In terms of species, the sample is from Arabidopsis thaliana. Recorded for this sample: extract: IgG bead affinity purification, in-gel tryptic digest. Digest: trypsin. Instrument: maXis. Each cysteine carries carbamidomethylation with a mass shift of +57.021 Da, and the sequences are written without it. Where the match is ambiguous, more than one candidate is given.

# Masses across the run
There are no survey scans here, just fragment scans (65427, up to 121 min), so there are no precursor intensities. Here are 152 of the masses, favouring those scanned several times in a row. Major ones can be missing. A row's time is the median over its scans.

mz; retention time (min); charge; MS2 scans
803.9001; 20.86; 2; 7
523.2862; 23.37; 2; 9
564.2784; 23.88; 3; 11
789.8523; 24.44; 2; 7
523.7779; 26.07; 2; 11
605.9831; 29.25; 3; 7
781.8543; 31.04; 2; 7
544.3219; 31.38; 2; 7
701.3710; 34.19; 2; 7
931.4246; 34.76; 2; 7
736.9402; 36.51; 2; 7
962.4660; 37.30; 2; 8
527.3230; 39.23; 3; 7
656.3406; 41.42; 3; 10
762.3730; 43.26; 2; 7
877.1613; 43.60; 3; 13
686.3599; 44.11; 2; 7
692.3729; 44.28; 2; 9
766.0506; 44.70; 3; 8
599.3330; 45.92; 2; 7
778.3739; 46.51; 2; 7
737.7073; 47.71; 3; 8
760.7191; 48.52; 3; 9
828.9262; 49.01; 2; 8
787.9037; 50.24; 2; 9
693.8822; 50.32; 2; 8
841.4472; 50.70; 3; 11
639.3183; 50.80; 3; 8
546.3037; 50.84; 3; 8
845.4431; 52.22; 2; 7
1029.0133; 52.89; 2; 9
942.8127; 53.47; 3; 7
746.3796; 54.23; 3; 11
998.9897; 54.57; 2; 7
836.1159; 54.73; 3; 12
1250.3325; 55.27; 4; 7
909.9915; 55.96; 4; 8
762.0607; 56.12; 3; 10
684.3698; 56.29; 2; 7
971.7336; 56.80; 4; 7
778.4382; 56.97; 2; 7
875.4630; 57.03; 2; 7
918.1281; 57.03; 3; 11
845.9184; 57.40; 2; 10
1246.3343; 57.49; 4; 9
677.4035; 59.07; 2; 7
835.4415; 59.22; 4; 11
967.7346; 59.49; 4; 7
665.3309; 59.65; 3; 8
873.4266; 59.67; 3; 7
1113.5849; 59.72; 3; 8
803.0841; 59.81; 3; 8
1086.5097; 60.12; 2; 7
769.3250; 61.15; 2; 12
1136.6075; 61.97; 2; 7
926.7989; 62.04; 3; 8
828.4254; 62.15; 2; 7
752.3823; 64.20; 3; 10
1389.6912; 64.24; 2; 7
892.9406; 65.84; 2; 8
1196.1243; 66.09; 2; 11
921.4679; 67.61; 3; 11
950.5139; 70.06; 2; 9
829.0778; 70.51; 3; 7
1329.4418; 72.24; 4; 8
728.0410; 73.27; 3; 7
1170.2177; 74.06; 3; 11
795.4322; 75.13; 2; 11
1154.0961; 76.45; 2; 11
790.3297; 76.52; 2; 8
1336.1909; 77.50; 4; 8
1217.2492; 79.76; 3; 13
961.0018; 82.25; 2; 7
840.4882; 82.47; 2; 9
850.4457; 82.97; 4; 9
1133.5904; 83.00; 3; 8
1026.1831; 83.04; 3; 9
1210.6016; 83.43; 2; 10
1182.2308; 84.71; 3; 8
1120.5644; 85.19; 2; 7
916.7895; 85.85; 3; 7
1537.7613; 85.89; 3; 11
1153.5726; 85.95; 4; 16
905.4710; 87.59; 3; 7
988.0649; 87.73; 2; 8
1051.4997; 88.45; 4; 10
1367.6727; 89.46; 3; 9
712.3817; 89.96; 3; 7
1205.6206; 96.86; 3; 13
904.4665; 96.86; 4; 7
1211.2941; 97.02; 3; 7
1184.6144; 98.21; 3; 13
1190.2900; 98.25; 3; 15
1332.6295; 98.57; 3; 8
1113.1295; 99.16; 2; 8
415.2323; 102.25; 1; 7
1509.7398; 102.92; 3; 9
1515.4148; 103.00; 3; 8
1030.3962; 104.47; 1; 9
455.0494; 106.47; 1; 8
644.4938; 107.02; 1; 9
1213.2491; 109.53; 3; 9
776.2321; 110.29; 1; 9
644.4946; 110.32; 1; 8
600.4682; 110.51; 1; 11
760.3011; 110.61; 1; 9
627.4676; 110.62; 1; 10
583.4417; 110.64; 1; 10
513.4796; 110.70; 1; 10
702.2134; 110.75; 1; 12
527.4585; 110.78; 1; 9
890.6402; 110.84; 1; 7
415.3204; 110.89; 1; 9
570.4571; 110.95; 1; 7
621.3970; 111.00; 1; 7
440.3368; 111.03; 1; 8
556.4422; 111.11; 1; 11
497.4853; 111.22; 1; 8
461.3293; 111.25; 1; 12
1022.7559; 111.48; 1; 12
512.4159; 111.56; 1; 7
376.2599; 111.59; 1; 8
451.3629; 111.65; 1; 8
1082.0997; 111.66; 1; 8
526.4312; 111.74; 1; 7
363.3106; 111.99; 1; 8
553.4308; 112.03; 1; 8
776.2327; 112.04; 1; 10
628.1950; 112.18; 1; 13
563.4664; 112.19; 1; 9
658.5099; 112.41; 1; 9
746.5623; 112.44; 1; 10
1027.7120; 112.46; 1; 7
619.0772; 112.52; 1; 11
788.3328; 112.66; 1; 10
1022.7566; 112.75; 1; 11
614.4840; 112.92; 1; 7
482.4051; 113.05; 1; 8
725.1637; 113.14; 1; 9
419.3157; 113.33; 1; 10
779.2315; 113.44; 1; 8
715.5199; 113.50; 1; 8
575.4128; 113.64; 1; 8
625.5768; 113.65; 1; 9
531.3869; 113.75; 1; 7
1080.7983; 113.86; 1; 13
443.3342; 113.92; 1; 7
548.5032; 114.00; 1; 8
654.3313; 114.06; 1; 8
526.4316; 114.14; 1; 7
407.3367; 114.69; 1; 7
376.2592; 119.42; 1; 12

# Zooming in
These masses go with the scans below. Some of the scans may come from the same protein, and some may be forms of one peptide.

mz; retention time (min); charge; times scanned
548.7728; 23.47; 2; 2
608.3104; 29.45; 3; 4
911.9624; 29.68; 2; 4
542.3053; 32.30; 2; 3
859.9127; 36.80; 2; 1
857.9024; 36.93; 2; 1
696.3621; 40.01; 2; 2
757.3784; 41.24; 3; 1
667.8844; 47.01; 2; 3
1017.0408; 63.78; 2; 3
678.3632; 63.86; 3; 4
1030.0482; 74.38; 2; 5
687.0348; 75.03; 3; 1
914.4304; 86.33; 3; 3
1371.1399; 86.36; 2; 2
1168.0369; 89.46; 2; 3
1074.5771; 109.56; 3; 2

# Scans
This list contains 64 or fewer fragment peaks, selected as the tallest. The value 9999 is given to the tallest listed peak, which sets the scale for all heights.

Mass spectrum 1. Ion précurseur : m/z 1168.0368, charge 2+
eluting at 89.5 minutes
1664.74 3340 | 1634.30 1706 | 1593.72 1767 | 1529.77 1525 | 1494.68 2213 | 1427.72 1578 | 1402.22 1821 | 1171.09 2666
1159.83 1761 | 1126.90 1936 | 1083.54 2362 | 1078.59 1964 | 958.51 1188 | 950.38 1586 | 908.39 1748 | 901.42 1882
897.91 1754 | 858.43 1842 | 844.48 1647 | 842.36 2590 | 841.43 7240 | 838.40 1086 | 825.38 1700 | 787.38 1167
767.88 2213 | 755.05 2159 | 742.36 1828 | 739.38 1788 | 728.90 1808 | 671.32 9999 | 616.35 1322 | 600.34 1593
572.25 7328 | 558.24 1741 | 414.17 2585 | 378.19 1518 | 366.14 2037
Ranking:
* DDVELVAVNDPFITTEYMTY (confidence 0.90)
Protein: Glyceraldehyde-3-phosphate dehydrogenase GAPC2, cytosolic (GAPC2, Q9FX54) (or a close relative)
Fragment assignments: [(414.17, "y3"), (1593.72, "y13"), (1664.74, "y14"), (572.25, "b5"), (671.32, "b6"), (742.36, "b7"), (841.43, "b8"), (1427.72, "b13")]

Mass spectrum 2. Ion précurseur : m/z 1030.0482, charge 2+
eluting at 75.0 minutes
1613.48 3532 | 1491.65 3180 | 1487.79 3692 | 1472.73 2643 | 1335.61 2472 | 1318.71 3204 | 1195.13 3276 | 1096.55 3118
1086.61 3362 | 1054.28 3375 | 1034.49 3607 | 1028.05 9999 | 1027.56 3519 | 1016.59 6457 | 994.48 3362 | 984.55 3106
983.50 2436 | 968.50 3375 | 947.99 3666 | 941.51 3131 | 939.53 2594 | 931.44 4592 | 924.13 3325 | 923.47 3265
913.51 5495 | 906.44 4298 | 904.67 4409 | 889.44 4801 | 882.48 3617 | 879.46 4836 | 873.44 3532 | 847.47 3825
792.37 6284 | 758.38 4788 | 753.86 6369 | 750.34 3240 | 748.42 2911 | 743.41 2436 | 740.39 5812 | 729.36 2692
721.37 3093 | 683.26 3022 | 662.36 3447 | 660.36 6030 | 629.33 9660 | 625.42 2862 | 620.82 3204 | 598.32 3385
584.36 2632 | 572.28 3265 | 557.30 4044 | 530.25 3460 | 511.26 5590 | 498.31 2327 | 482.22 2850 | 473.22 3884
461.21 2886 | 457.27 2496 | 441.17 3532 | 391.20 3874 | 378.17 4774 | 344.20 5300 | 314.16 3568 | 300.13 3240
Ranking:
* [Delta:H(2)C(2)]-FGIVEGLMTTVHSITATQK (confidence 0.40)
Protein: Glyceraldehyde-3-phosphate dehydrogenase GAPC2, cytosolic (GAPC2, Q9FX54) (or a close relative), if the peptide is right
Fragment assignments: [(748.42, "y7"), (984.55, "y9"), (1487.79, "y14"), (344.20, "b3"), (629.33, "b6"), (873.44, "b8"), (947.99, "b18-H2O²⁺")]

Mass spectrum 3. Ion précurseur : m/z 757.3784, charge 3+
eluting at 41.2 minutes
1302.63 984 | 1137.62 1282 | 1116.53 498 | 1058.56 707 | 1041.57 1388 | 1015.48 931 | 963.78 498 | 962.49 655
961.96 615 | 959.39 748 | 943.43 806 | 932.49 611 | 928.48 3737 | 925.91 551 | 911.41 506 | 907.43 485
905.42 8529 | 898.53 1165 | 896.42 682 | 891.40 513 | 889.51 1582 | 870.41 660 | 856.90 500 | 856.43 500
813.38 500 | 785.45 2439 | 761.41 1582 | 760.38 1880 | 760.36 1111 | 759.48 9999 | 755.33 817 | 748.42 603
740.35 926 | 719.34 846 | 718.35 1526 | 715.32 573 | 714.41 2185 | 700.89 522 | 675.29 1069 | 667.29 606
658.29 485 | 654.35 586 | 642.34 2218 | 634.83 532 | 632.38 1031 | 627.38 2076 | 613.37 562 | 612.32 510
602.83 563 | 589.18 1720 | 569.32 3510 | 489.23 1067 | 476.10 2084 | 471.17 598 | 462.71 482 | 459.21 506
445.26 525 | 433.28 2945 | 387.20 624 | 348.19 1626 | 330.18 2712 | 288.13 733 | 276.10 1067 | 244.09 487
Ranking:
* LSFIPSSTNNNYMSQDVKPK (confidence 0.90)
Protein: Probable phosphoribosylformylglycinamidine synthase, chloroplastic/mitochondrial (At1g74260, Q9M8D3)
Fragment assignments: [(714.41, "y6"), (932.49, "y8"), (719.34, "y12²⁺"), (813.38, "y14²⁺"), (856.90, "y15²⁺"), (905.42, "y16²⁺"), (961.96, "y17²⁺"), (348.19, "b3"), (896.42, "y16-H2O²⁺"), (330.18, "b3-H2O")]

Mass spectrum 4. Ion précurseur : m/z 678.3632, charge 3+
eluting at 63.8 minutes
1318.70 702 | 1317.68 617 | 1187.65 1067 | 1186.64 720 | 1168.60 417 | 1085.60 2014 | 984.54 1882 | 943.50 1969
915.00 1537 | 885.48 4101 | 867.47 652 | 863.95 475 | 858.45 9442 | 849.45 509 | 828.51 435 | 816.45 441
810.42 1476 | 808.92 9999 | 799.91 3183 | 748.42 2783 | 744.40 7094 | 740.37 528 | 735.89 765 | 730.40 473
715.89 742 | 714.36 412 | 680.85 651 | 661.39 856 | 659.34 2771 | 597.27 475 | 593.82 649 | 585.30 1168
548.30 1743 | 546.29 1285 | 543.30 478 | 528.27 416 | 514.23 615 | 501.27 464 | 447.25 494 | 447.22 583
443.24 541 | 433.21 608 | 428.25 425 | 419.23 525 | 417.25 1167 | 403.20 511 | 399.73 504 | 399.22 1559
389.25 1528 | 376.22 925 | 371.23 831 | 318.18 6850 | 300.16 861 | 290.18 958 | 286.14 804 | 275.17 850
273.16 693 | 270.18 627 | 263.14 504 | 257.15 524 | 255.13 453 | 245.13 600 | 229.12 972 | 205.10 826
Ranking:
* FGIVEGLMTTVHSITATQK (confidence 0.99)
Protein: Glyceraldehyde-3-phosphate dehydrogenase GAPC2, cytosolic (GAPC2, Q9FX54) (or a close relative)
Fragment assignments: [(275.17, "y2"), (376.22, "y3"), (447.25, "y4"), (548.30, "y5"), (661.39, "y6"), (748.42, "y7"), (885.48, "y8"), (443.24, "y8²⁺"), (984.54, "y9"), (1085.60, "y10"), (543.30, "y10²⁺"), (1186.64, "y11"), (593.82, "y11²⁺"), (1317.68, "y12"), (659.34, "y12²⁺"), (715.89, "y13²⁺"), (744.40, "y14²⁺"), (808.92, "y15²⁺"), (858.45, "y16²⁺"), (915.00, "y17²⁺"), (943.50, "y18²⁺"), (205.10, "b2"), (318.18, "b3"), (417.25, "b4"), (546.29, "b5"), (730.40, "y7-H2O"), (867.47, "y8-H2O"), (735.89, "y14-NH3²⁺"), (799.91, "y15-H2O²⁺"), (849.45, "y16-H2O²⁺"), (585.30, "b6-H2O"), (290.18, "a3"), (389.25, "a4"), (229.12, "int VE"), (245.13, "int LM"), (286.14, "int VEG"), (300.16, "int EGL"), (403.20, "int GLMT"), (433.21, "int MTTV"), (447.22, "int LMTT")]

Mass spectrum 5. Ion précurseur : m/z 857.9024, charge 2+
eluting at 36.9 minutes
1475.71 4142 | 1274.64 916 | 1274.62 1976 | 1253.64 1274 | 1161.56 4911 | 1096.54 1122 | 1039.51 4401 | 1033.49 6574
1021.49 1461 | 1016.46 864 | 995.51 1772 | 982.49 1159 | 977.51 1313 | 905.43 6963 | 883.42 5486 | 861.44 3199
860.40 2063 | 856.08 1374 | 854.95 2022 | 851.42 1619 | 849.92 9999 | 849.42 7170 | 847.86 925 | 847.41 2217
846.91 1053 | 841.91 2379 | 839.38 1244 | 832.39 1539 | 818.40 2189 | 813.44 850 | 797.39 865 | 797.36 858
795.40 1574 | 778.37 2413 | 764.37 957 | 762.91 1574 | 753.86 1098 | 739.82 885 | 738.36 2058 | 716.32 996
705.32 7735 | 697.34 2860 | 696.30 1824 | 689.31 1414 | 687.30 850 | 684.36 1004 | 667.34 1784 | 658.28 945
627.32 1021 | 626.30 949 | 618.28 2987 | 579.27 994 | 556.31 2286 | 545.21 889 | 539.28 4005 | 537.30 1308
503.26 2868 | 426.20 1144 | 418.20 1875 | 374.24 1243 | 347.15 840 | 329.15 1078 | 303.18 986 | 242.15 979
Ranking:
* GMEGSTLGVWAAHGEGR (confidence 0.90)
Protein: Probable phosphoribosylformylglycinamidine synthase, chloroplastic/mitochondrial (At1g74260, Q9M8D3)
Fragment assignments: [(418.20, "y4"), (626.30, "y6"), (697.34, "y7"), (883.42, "y8"), (982.49, "y9"), (1039.51, "y10"), (1253.64, "y12"), (627.32, "y12²⁺"), (832.39, "b9"), (1021.49, "y10-H2O"), (545.21, "b6-H2O"), (658.28, "b7-H2O")]

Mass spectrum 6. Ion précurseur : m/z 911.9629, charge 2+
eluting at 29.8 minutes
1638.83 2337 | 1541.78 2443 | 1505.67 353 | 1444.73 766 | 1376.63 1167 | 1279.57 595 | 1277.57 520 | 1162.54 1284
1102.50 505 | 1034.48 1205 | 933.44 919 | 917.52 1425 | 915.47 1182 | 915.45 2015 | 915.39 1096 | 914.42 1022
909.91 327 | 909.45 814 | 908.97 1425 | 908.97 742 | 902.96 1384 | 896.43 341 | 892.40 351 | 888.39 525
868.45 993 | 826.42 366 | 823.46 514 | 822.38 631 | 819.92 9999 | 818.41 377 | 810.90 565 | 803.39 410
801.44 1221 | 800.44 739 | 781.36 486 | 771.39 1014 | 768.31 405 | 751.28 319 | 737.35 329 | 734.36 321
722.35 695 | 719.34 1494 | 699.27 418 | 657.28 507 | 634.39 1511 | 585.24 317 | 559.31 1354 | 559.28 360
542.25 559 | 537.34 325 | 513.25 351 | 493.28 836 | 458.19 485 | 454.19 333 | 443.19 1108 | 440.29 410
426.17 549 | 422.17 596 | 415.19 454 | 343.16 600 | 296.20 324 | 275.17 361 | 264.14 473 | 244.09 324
Ranking:
* SPPPPYYYHSPPPPVK (confidence 0.99)
Protein: Proline-rich extensin-like family protein (EXT21, Q9ZW80)
Fragment assignments: [(440.29, "y4"), (537.34, "y5"), (634.39, "y6"), (1444.73, "y12"), (1541.78, "y13"), (771.39, "y13²⁺"), (1638.83, "y14"), (819.92, "y14²⁺"), (868.45, "y15²⁺"), (1102.50, "b9"), (810.90, "y14-H2O²⁺"), (264.14, "b3-H2O"), (902.96, "parent-H2O²⁺"), (781.36, "int PPPYYY")]

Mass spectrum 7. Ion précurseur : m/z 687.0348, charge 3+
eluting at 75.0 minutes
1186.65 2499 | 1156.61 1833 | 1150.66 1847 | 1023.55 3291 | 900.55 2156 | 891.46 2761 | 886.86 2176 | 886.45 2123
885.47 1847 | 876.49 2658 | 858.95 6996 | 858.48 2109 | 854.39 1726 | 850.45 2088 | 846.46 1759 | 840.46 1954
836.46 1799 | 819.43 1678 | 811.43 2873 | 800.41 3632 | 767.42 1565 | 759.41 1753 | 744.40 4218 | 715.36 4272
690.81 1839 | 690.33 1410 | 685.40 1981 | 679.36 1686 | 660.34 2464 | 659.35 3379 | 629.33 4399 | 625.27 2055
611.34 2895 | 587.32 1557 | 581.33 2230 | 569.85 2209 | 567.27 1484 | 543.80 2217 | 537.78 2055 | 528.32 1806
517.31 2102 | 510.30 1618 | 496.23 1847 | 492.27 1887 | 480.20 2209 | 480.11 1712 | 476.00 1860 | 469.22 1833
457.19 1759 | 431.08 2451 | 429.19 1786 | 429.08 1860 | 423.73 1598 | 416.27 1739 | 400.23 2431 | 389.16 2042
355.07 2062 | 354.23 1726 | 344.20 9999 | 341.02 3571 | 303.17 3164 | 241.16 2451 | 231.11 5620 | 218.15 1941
Ranking:
* [Delta:H(2)C(2)]-FGIVEGLMTTVHSITATQK (confidence 0.40)
Protein: Glyceraldehyde-3-phosphate dehydrogenase GAPC2, cytosolic (GAPC2, Q9FX54) (or a close relative), if the peptide is right
Fragment assignments: [(885.47, "y8"), (1186.65, "y11"), (659.35, "y12²⁺"), (744.40, "y14²⁺"), (231.11, "b2"), (344.20, "b3"), (629.33, "b6"), (800.41, "y15-NH3²⁺"), (1156.61, "b11-H2O")]

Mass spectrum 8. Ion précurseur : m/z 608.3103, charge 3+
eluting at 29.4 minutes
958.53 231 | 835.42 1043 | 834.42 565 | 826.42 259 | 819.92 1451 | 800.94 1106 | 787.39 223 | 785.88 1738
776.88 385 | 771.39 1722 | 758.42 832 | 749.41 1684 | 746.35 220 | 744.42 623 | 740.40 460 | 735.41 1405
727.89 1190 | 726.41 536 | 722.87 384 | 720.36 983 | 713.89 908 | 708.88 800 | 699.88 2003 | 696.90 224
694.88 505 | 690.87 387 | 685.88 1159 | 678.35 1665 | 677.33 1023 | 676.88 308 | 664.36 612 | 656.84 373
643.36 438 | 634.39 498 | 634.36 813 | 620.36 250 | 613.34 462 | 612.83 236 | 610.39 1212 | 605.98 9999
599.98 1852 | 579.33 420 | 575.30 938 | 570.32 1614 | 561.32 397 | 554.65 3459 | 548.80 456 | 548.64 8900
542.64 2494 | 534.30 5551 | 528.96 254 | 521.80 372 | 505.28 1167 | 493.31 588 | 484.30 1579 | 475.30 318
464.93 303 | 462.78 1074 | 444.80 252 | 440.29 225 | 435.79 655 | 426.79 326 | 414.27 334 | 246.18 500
Same neutral mass as scan 6, at another charge and at about the same time. Recurring here: that scan's y4, y6, y13²⁺ and y14²⁺.
Ranking:
* SPPPPYYYHSPPPPVK (confidence 0.90)
Protein: Proline-rich extensin-like family protein (EXT21, Q9ZW80)
Fragment assignments: [(246.18, "y2"), (440.29, "y4"), (634.39, "y6"), (722.87, "y12²⁺"), (771.39, "y13²⁺"), (819.92, "y14²⁺")]

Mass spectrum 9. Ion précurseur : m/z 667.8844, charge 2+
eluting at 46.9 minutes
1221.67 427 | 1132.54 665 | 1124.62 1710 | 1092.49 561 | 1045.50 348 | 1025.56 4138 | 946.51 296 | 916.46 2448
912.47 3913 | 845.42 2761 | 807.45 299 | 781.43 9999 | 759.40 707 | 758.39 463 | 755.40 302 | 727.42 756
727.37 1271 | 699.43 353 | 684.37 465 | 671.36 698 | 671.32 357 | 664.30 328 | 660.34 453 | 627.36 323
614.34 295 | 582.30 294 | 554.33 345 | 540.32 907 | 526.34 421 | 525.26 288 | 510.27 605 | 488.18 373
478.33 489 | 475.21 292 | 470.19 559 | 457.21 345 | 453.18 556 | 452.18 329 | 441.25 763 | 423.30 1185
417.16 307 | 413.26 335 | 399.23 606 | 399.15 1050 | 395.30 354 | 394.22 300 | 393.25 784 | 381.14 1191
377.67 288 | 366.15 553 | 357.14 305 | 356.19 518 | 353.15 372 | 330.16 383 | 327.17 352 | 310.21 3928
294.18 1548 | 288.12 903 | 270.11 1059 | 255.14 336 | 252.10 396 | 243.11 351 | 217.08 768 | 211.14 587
Ranking:
* IPVIMPGNLQPR (confidence 0.99)
Protein: T23E23.25 (At1g24095, Q9LR85)
Fragment assignments: [(627.36, "y5"), (684.37, "y6"), (781.43, "y7"), (912.47, "y8"), (1025.56, "y9"), (1124.62, "y10"), (1221.67, "y11"), (211.14, "b2"), (310.21, "b3"), (423.30, "b4"), (554.33, "b5"), (255.14, "y2-NH3"), (395.30, "a4"), (526.34, "a5"), (356.19, "int NLQ"), (441.25, "int PVIM"), (510.27, "int PGNLQ")]
Likely interfering peptide: EASEASSMFVFK (2+), giving b3 288.12, y2 294.18, y3 393.25, b4 417.16, y4 540.32, y5 671.36, y6 758.39, y7 845.42, y8 916.46, y9 1045.50, y10 1132.54

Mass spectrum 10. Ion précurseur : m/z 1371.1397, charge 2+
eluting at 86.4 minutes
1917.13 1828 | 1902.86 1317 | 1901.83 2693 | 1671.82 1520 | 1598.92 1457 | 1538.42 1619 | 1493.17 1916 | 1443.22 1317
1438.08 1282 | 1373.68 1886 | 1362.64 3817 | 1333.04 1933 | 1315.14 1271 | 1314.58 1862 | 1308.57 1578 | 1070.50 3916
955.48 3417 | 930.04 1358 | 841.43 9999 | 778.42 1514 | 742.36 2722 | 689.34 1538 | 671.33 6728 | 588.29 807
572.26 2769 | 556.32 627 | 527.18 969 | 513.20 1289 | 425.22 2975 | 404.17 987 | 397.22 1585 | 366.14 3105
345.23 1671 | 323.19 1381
Compared with scan 1, this peptide measures about 406.21 Da heavier. Recurring here: scan 1's b5, b6, b7 and b8.
Ranking:
* DDVELVAVNDPFITTEYMTYMFK (confidence 0.90)
Protein: Glyceraldehyde-3-phosphate dehydrogenase GAPC2, cytosolic (GAPC2, Q9FX54) (or a close relative)
Fragment assignments: [(425.22, "y3"), (588.29, "y4"), (689.34, "y5"), (1314.58, "y10"), (572.26, "b5"), (671.33, "b6"), (742.36, "b7"), (841.43, "b8"), (955.48, "b9"), (1070.50, "b10"), (1362.64, "parent-NH3²⁺")]

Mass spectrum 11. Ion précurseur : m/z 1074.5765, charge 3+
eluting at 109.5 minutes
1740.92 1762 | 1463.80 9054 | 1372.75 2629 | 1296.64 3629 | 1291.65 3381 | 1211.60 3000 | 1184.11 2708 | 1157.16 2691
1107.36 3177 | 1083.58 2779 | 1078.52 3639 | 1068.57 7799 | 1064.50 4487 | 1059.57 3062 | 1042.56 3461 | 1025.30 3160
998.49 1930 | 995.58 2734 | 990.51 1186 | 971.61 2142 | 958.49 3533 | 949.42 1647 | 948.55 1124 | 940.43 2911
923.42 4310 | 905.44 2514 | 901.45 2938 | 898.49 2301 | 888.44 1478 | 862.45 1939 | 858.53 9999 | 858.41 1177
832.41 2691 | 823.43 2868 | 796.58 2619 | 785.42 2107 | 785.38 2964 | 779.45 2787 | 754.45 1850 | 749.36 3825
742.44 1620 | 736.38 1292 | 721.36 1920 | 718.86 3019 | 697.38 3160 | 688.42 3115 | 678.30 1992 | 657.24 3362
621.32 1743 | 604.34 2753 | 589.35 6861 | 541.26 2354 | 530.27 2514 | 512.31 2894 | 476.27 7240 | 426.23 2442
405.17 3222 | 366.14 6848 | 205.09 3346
Ranking:
* GINLDLASNGISLFETLFSEELGLVLEISK (confidence 0.90)
Protein: Probable phosphoribosylformylglycinamidine synthase, chloroplastic/mitochondrial (At1g74260, Q9M8D3)
Fragment assignments: [(476.27, "y4"), (589.35, "y5"), (688.42, "y6"), (858.53, "y8"), (971.61, "y9"), (1463.80, "y13"), (697.38, "b7"), (1068.57, "b11"), (1740.92, "b17-H2O")]

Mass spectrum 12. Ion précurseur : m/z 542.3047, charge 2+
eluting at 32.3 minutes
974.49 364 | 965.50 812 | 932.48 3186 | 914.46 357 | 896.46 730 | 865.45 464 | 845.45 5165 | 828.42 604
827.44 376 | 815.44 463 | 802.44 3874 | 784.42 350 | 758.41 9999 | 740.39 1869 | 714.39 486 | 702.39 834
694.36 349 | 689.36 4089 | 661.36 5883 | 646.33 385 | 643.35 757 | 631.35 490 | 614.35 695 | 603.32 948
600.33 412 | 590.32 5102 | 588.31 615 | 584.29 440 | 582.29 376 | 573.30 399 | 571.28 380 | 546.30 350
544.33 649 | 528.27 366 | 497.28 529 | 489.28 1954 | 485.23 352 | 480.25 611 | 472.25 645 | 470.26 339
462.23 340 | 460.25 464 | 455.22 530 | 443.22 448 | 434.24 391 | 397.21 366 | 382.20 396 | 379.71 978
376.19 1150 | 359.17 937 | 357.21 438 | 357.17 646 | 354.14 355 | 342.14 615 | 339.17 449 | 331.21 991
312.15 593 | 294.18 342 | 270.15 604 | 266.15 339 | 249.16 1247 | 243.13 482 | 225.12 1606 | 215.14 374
Ranking: no confident match

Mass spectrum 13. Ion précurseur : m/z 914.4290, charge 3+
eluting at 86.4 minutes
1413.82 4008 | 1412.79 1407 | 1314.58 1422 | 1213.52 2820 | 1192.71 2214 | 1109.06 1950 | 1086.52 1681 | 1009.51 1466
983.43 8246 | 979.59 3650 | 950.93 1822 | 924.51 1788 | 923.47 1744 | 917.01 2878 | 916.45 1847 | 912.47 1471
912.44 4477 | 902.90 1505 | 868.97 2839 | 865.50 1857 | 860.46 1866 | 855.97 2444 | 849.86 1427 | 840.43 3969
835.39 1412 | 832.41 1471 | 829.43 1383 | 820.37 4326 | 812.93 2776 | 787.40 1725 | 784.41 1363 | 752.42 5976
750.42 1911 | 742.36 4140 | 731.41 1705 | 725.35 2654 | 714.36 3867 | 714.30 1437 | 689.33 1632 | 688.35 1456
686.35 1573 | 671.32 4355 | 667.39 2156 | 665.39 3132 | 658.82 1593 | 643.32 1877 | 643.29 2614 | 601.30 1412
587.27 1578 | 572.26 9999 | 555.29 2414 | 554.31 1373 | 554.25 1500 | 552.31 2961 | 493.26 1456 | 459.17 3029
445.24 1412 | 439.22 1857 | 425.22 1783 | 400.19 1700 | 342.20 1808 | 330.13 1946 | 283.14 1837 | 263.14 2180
The same neutral mass as scan 10, in a different charge state and at about the same time. The peaks in common include that scan's b5, b6, b7, y3, y5 and y10.
Ranking:
* DDVELVAVNDPFITTEYMTYMFK (confidence 0.99)
Protein: Glyceraldehyde-3-phosphate dehydrogenase GAPC2, cytosolic (GAPC2, Q9FX54) (or a close relative)
Fragment assignments: [(425.22, "y3"), (689.33, "y5"), (820.37, "y6"), (983.43, "y7"), (1213.52, "y9"), (1314.58, "y10"), (950.93, "y15²⁺"), (330.13, "b3"), (459.17, "b4"), (572.26, "b5"), (671.32, "b6"), (742.36, "b7"), (554.25, "b5-H2O"), (342.20, "int VEL")]

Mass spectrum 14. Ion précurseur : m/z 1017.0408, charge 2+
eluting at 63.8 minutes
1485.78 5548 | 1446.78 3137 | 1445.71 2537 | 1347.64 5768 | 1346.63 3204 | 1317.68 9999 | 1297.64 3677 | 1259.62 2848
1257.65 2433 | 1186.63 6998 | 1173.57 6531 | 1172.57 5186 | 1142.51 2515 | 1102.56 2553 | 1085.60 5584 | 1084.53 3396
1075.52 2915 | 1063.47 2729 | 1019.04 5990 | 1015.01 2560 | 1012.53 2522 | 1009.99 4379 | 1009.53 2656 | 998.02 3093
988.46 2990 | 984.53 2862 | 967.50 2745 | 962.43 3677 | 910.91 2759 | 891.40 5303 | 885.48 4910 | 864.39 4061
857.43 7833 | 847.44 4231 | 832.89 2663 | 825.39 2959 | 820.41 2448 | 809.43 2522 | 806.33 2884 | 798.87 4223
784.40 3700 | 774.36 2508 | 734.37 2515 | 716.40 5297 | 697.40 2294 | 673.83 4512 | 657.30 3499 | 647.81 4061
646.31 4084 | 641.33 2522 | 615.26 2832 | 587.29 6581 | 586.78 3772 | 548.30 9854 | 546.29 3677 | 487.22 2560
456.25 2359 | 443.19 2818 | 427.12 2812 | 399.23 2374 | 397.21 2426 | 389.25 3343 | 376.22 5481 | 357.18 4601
Same neutral mass as scan 4, in a different charge state and at about the same time. Recurring here: that scan's b5, y3, y5, y8, y10, y11 and y12.
Ranking:
* FGIVEGLMTTVHSITATQK (confidence 0.90)
Protein: Glyceraldehyde-3-phosphate dehydrogenase GAPC2, cytosolic (GAPC2, Q9FX54) (or a close relative)
Fragment assignments: [(376.22, "y3"), (548.30, "y5"), (885.48, "y8"), (1085.60, "y10"), (1186.63, "y11"), (1317.68, "y12"), (546.29, "b5"), (716.40, "b7"), (847.44, "b8"), (1485.78, "b14")]

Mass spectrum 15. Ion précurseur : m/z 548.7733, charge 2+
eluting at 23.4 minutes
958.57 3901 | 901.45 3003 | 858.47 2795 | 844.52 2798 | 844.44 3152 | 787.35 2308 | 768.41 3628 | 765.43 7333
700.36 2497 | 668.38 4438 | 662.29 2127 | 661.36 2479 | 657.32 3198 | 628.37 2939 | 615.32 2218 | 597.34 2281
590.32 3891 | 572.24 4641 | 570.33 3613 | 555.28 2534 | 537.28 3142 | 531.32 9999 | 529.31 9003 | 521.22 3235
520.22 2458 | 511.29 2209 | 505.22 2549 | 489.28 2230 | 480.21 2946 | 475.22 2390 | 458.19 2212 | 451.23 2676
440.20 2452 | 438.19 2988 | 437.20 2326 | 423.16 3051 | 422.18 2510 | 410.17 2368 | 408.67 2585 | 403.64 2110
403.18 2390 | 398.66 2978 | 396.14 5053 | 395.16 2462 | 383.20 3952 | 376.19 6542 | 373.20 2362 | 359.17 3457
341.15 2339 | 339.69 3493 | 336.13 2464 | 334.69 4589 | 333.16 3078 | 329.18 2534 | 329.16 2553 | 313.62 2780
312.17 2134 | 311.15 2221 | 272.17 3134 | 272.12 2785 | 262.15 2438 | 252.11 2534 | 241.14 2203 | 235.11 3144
Ranking:
* ESDPHGLSVR (confidence 0.50)
Protein: EF-hand domain-containing protein (AN1_LOCUS7360, A0A654ESW1), if the peptide is right
Fragment assignments: [(531.32, "y5"), (668.38, "y6"), (334.69, "y6²⁺"), (765.43, "y7"), (403.18, "b8-H2O²⁺")]

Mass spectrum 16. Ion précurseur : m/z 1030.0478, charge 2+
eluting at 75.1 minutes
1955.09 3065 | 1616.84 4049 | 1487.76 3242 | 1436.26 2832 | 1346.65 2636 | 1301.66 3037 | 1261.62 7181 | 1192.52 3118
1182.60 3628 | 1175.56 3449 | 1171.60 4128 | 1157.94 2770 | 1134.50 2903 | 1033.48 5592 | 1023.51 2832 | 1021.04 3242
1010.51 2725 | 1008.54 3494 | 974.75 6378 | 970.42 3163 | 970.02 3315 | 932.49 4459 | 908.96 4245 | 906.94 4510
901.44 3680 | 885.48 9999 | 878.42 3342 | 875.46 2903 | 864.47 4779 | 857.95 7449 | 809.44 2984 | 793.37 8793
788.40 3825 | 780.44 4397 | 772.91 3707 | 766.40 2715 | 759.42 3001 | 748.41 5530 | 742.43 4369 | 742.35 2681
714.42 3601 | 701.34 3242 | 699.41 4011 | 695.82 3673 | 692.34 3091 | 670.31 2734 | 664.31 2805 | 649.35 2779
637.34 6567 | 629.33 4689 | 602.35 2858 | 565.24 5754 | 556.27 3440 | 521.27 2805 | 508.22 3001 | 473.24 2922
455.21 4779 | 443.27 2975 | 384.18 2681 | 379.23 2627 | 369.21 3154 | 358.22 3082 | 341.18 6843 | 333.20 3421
Ranking:
* [Delta:H(2)C(2)]-FGIVEGLMTTVHSITATQK (confidence 0.40)
Protein: Glyceraldehyde-3-phosphate dehydrogenase GAPC2, cytosolic (GAPC2, Q9FX54) (or a close relative), if the peptide is right
Fragment assignments: [(748.41, "y7"), (885.48, "y8"), (1616.84, "y15"), (443.27, "b4"), (629.33, "b6"), (1021.04, "parent-H2O²⁺")]

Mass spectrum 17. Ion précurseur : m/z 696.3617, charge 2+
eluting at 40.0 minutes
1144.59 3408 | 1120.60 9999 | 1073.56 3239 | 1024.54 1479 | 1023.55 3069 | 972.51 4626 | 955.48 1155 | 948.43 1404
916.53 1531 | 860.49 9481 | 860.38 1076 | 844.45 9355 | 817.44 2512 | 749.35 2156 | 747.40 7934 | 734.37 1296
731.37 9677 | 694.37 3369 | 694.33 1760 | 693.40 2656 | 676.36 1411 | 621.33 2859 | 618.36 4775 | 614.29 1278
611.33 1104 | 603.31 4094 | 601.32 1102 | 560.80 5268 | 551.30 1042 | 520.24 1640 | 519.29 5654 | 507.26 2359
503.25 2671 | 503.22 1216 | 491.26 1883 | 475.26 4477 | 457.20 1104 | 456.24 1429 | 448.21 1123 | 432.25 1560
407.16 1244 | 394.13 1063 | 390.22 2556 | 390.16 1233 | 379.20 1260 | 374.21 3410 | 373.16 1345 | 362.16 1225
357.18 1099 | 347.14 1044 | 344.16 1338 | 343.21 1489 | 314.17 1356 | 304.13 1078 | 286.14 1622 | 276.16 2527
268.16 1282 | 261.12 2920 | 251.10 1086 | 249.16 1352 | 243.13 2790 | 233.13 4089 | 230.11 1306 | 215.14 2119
Ranking:
* AAEPYLEVSGVTR (confidence 0.99)
Protein: T23E23.25 (At1g24095, Q9LR85)
Fragment assignments: [(276.16, "y2"), (432.25, "y4"), (519.29, "y5"), (618.36, "y6"), (747.40, "y7"), (374.21, "y7²⁺"), (860.49, "y8"), (1023.55, "y9"), (1120.60, "y10"), (560.80, "y10²⁺"), (601.32, "y6-NH3"), (390.16, "int EPY"), (503.25, "int EPYL")]

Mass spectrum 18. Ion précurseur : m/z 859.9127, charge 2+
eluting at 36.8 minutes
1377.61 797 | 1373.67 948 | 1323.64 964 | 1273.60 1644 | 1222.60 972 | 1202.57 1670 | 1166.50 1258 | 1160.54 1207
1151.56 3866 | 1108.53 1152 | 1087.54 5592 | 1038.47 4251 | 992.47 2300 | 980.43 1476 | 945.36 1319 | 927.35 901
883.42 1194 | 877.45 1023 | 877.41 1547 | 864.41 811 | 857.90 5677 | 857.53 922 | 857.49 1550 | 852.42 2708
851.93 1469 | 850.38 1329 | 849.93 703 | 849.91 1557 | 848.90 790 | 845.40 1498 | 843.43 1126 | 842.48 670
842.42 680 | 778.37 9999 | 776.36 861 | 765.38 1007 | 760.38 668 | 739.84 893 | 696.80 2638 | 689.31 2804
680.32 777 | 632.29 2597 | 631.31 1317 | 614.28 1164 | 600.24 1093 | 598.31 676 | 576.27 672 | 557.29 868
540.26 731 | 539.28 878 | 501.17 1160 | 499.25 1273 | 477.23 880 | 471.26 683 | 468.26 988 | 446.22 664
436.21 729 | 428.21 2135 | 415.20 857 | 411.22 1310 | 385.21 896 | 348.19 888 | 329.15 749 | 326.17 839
Ranking:
* TSGTVADPITEAATDNR (confidence 0.90)
Protein: EF-hand domain-containing protein (AN1_LOCUS7360, A0A654ESW1)
Fragment assignments: [(576.27, "y5"), (776.36, "y7"), (877.41, "y8"), (1087.54, "y10"), (1202.57, "y11"), (1273.60, "y12"), (632.29, "b7"), (842.42, "b9"), (329.15, "b4-H2O"), (428.21, "b5-H2O"), (499.25, "b6-H2O"), (614.28, "b7-H2O"), (326.17, "int DPI")]

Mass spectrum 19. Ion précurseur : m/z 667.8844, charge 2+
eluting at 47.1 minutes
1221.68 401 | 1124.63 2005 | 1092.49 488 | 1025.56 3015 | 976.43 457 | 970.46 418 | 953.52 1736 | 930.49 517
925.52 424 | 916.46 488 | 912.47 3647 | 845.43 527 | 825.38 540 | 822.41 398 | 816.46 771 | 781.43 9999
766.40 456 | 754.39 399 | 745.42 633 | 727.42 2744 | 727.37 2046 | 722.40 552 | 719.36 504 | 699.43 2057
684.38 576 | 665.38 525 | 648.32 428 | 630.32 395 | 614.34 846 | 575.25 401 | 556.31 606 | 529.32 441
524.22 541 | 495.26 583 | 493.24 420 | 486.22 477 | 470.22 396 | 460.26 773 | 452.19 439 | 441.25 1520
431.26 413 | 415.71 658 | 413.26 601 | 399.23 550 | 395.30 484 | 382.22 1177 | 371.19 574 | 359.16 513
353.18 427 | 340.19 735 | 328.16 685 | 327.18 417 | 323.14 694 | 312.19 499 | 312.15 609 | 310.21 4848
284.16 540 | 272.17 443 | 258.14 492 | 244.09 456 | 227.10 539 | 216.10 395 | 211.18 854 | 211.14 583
Same precursor as scan 9 and at about the same time. Shared peaks include scan 9's b2, b3, y6, y7, y8, y9, y10 and y11.
Ranking:
* IPVIMPGNLQPR (confidence 0.99)
Protein: T23E23.25 (At1g24095, Q9LR85)
Fragment assignments: [(272.17, "y2"), (684.38, "y6"), (781.43, "y7"), (912.47, "y8"), (1025.56, "y9"), (1124.63, "y10"), (1221.68, "y11"), (211.14, "b2"), (310.21, "b3"), (382.22, "y3-H2O"), (441.25, "int PVIM")]

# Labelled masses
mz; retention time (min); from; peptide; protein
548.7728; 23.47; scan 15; ESDPHGLSVR (uncertain); EF-hand domain-containing protein (A0A654ESW1), if the peptide is right
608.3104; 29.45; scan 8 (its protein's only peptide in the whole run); SPPPPYYYHSPPPPVK; EXT21 (rests on one peptide)
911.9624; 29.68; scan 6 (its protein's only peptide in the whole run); SPPPPYYYHSPPPPVK; EXT21 (rests on one peptide)
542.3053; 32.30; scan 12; unknown; -
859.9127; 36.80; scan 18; TSGTVADPITEAATDNR; EF-hand domain-containing protein (A0A654ESW1)
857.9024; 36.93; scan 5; GMEGSTLGVWAAHGEGR; At1g74260
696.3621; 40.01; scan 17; AAEPYLEVSGVTR; T23E23.25 (Q9LR85)
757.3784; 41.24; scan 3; LSFIPSSTNNNYMSQDVKPK; At1g74260
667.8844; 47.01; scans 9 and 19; IPVIMPGNLQPR; T23E23.25 (Q9LR85)
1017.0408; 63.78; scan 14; FGIVEGLMTTVHSITATQK; GAPC2 (or a close relative)
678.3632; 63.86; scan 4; FGIVEGLMTTVHSITATQK; GAPC2 (or a close relative)
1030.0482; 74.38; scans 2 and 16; [Delta:H(2)C(2)]-FGIVEGLMTTVHSITATQK (only a guess); GAPC2 (or a close relative), if the peptide is right
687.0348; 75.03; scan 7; [Delta:H(2)C(2)]-FGIVEGLMTTVHSITATQK (only a guess); GAPC2 (or a close relative), if the peptide is right
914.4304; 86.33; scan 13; DDVELVAVNDPFITTEYMTYMFK; GAPC2 (or a close relative)
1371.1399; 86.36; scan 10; DDVELVAVNDPFITTEYMTYMFK; GAPC2 (or a close relative)
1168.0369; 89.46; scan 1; DDVELVAVNDPFITTEYMTY; GAPC2 (or a close relative)
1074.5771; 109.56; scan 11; GINLDLASNGISLFETLFSEELGLVLEISK; At1g74260

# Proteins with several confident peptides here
- Scans 1, 4, 10, 13 and 14: 3 peptides of Glyceraldehyde-3-phosphate dehydrogenase GAPC2, cytosolic (GAPC2, Q9FX54). These scans cover residues 28-50 and 172-190 of its 338 residues. Each could also come from a close relative. Scans 2, 7 and 16 may belong here too.
- Scans 3, 5 and 11: 3 peptides of Probable phosphoribosylformylglycinamidine synthase, chloroplastic/mitochondrial (At1g74260, Q9M8D3). These scans cover residues 1009-1038, 1122-1141 and 1290-1306 of its 1407 residues.
- Scans 9, 17 and 19: 2 peptides of T23E23.25 (At1g24095, Q9LR85). These scans cover residues 63-74 and 110-122 of its 213 residues.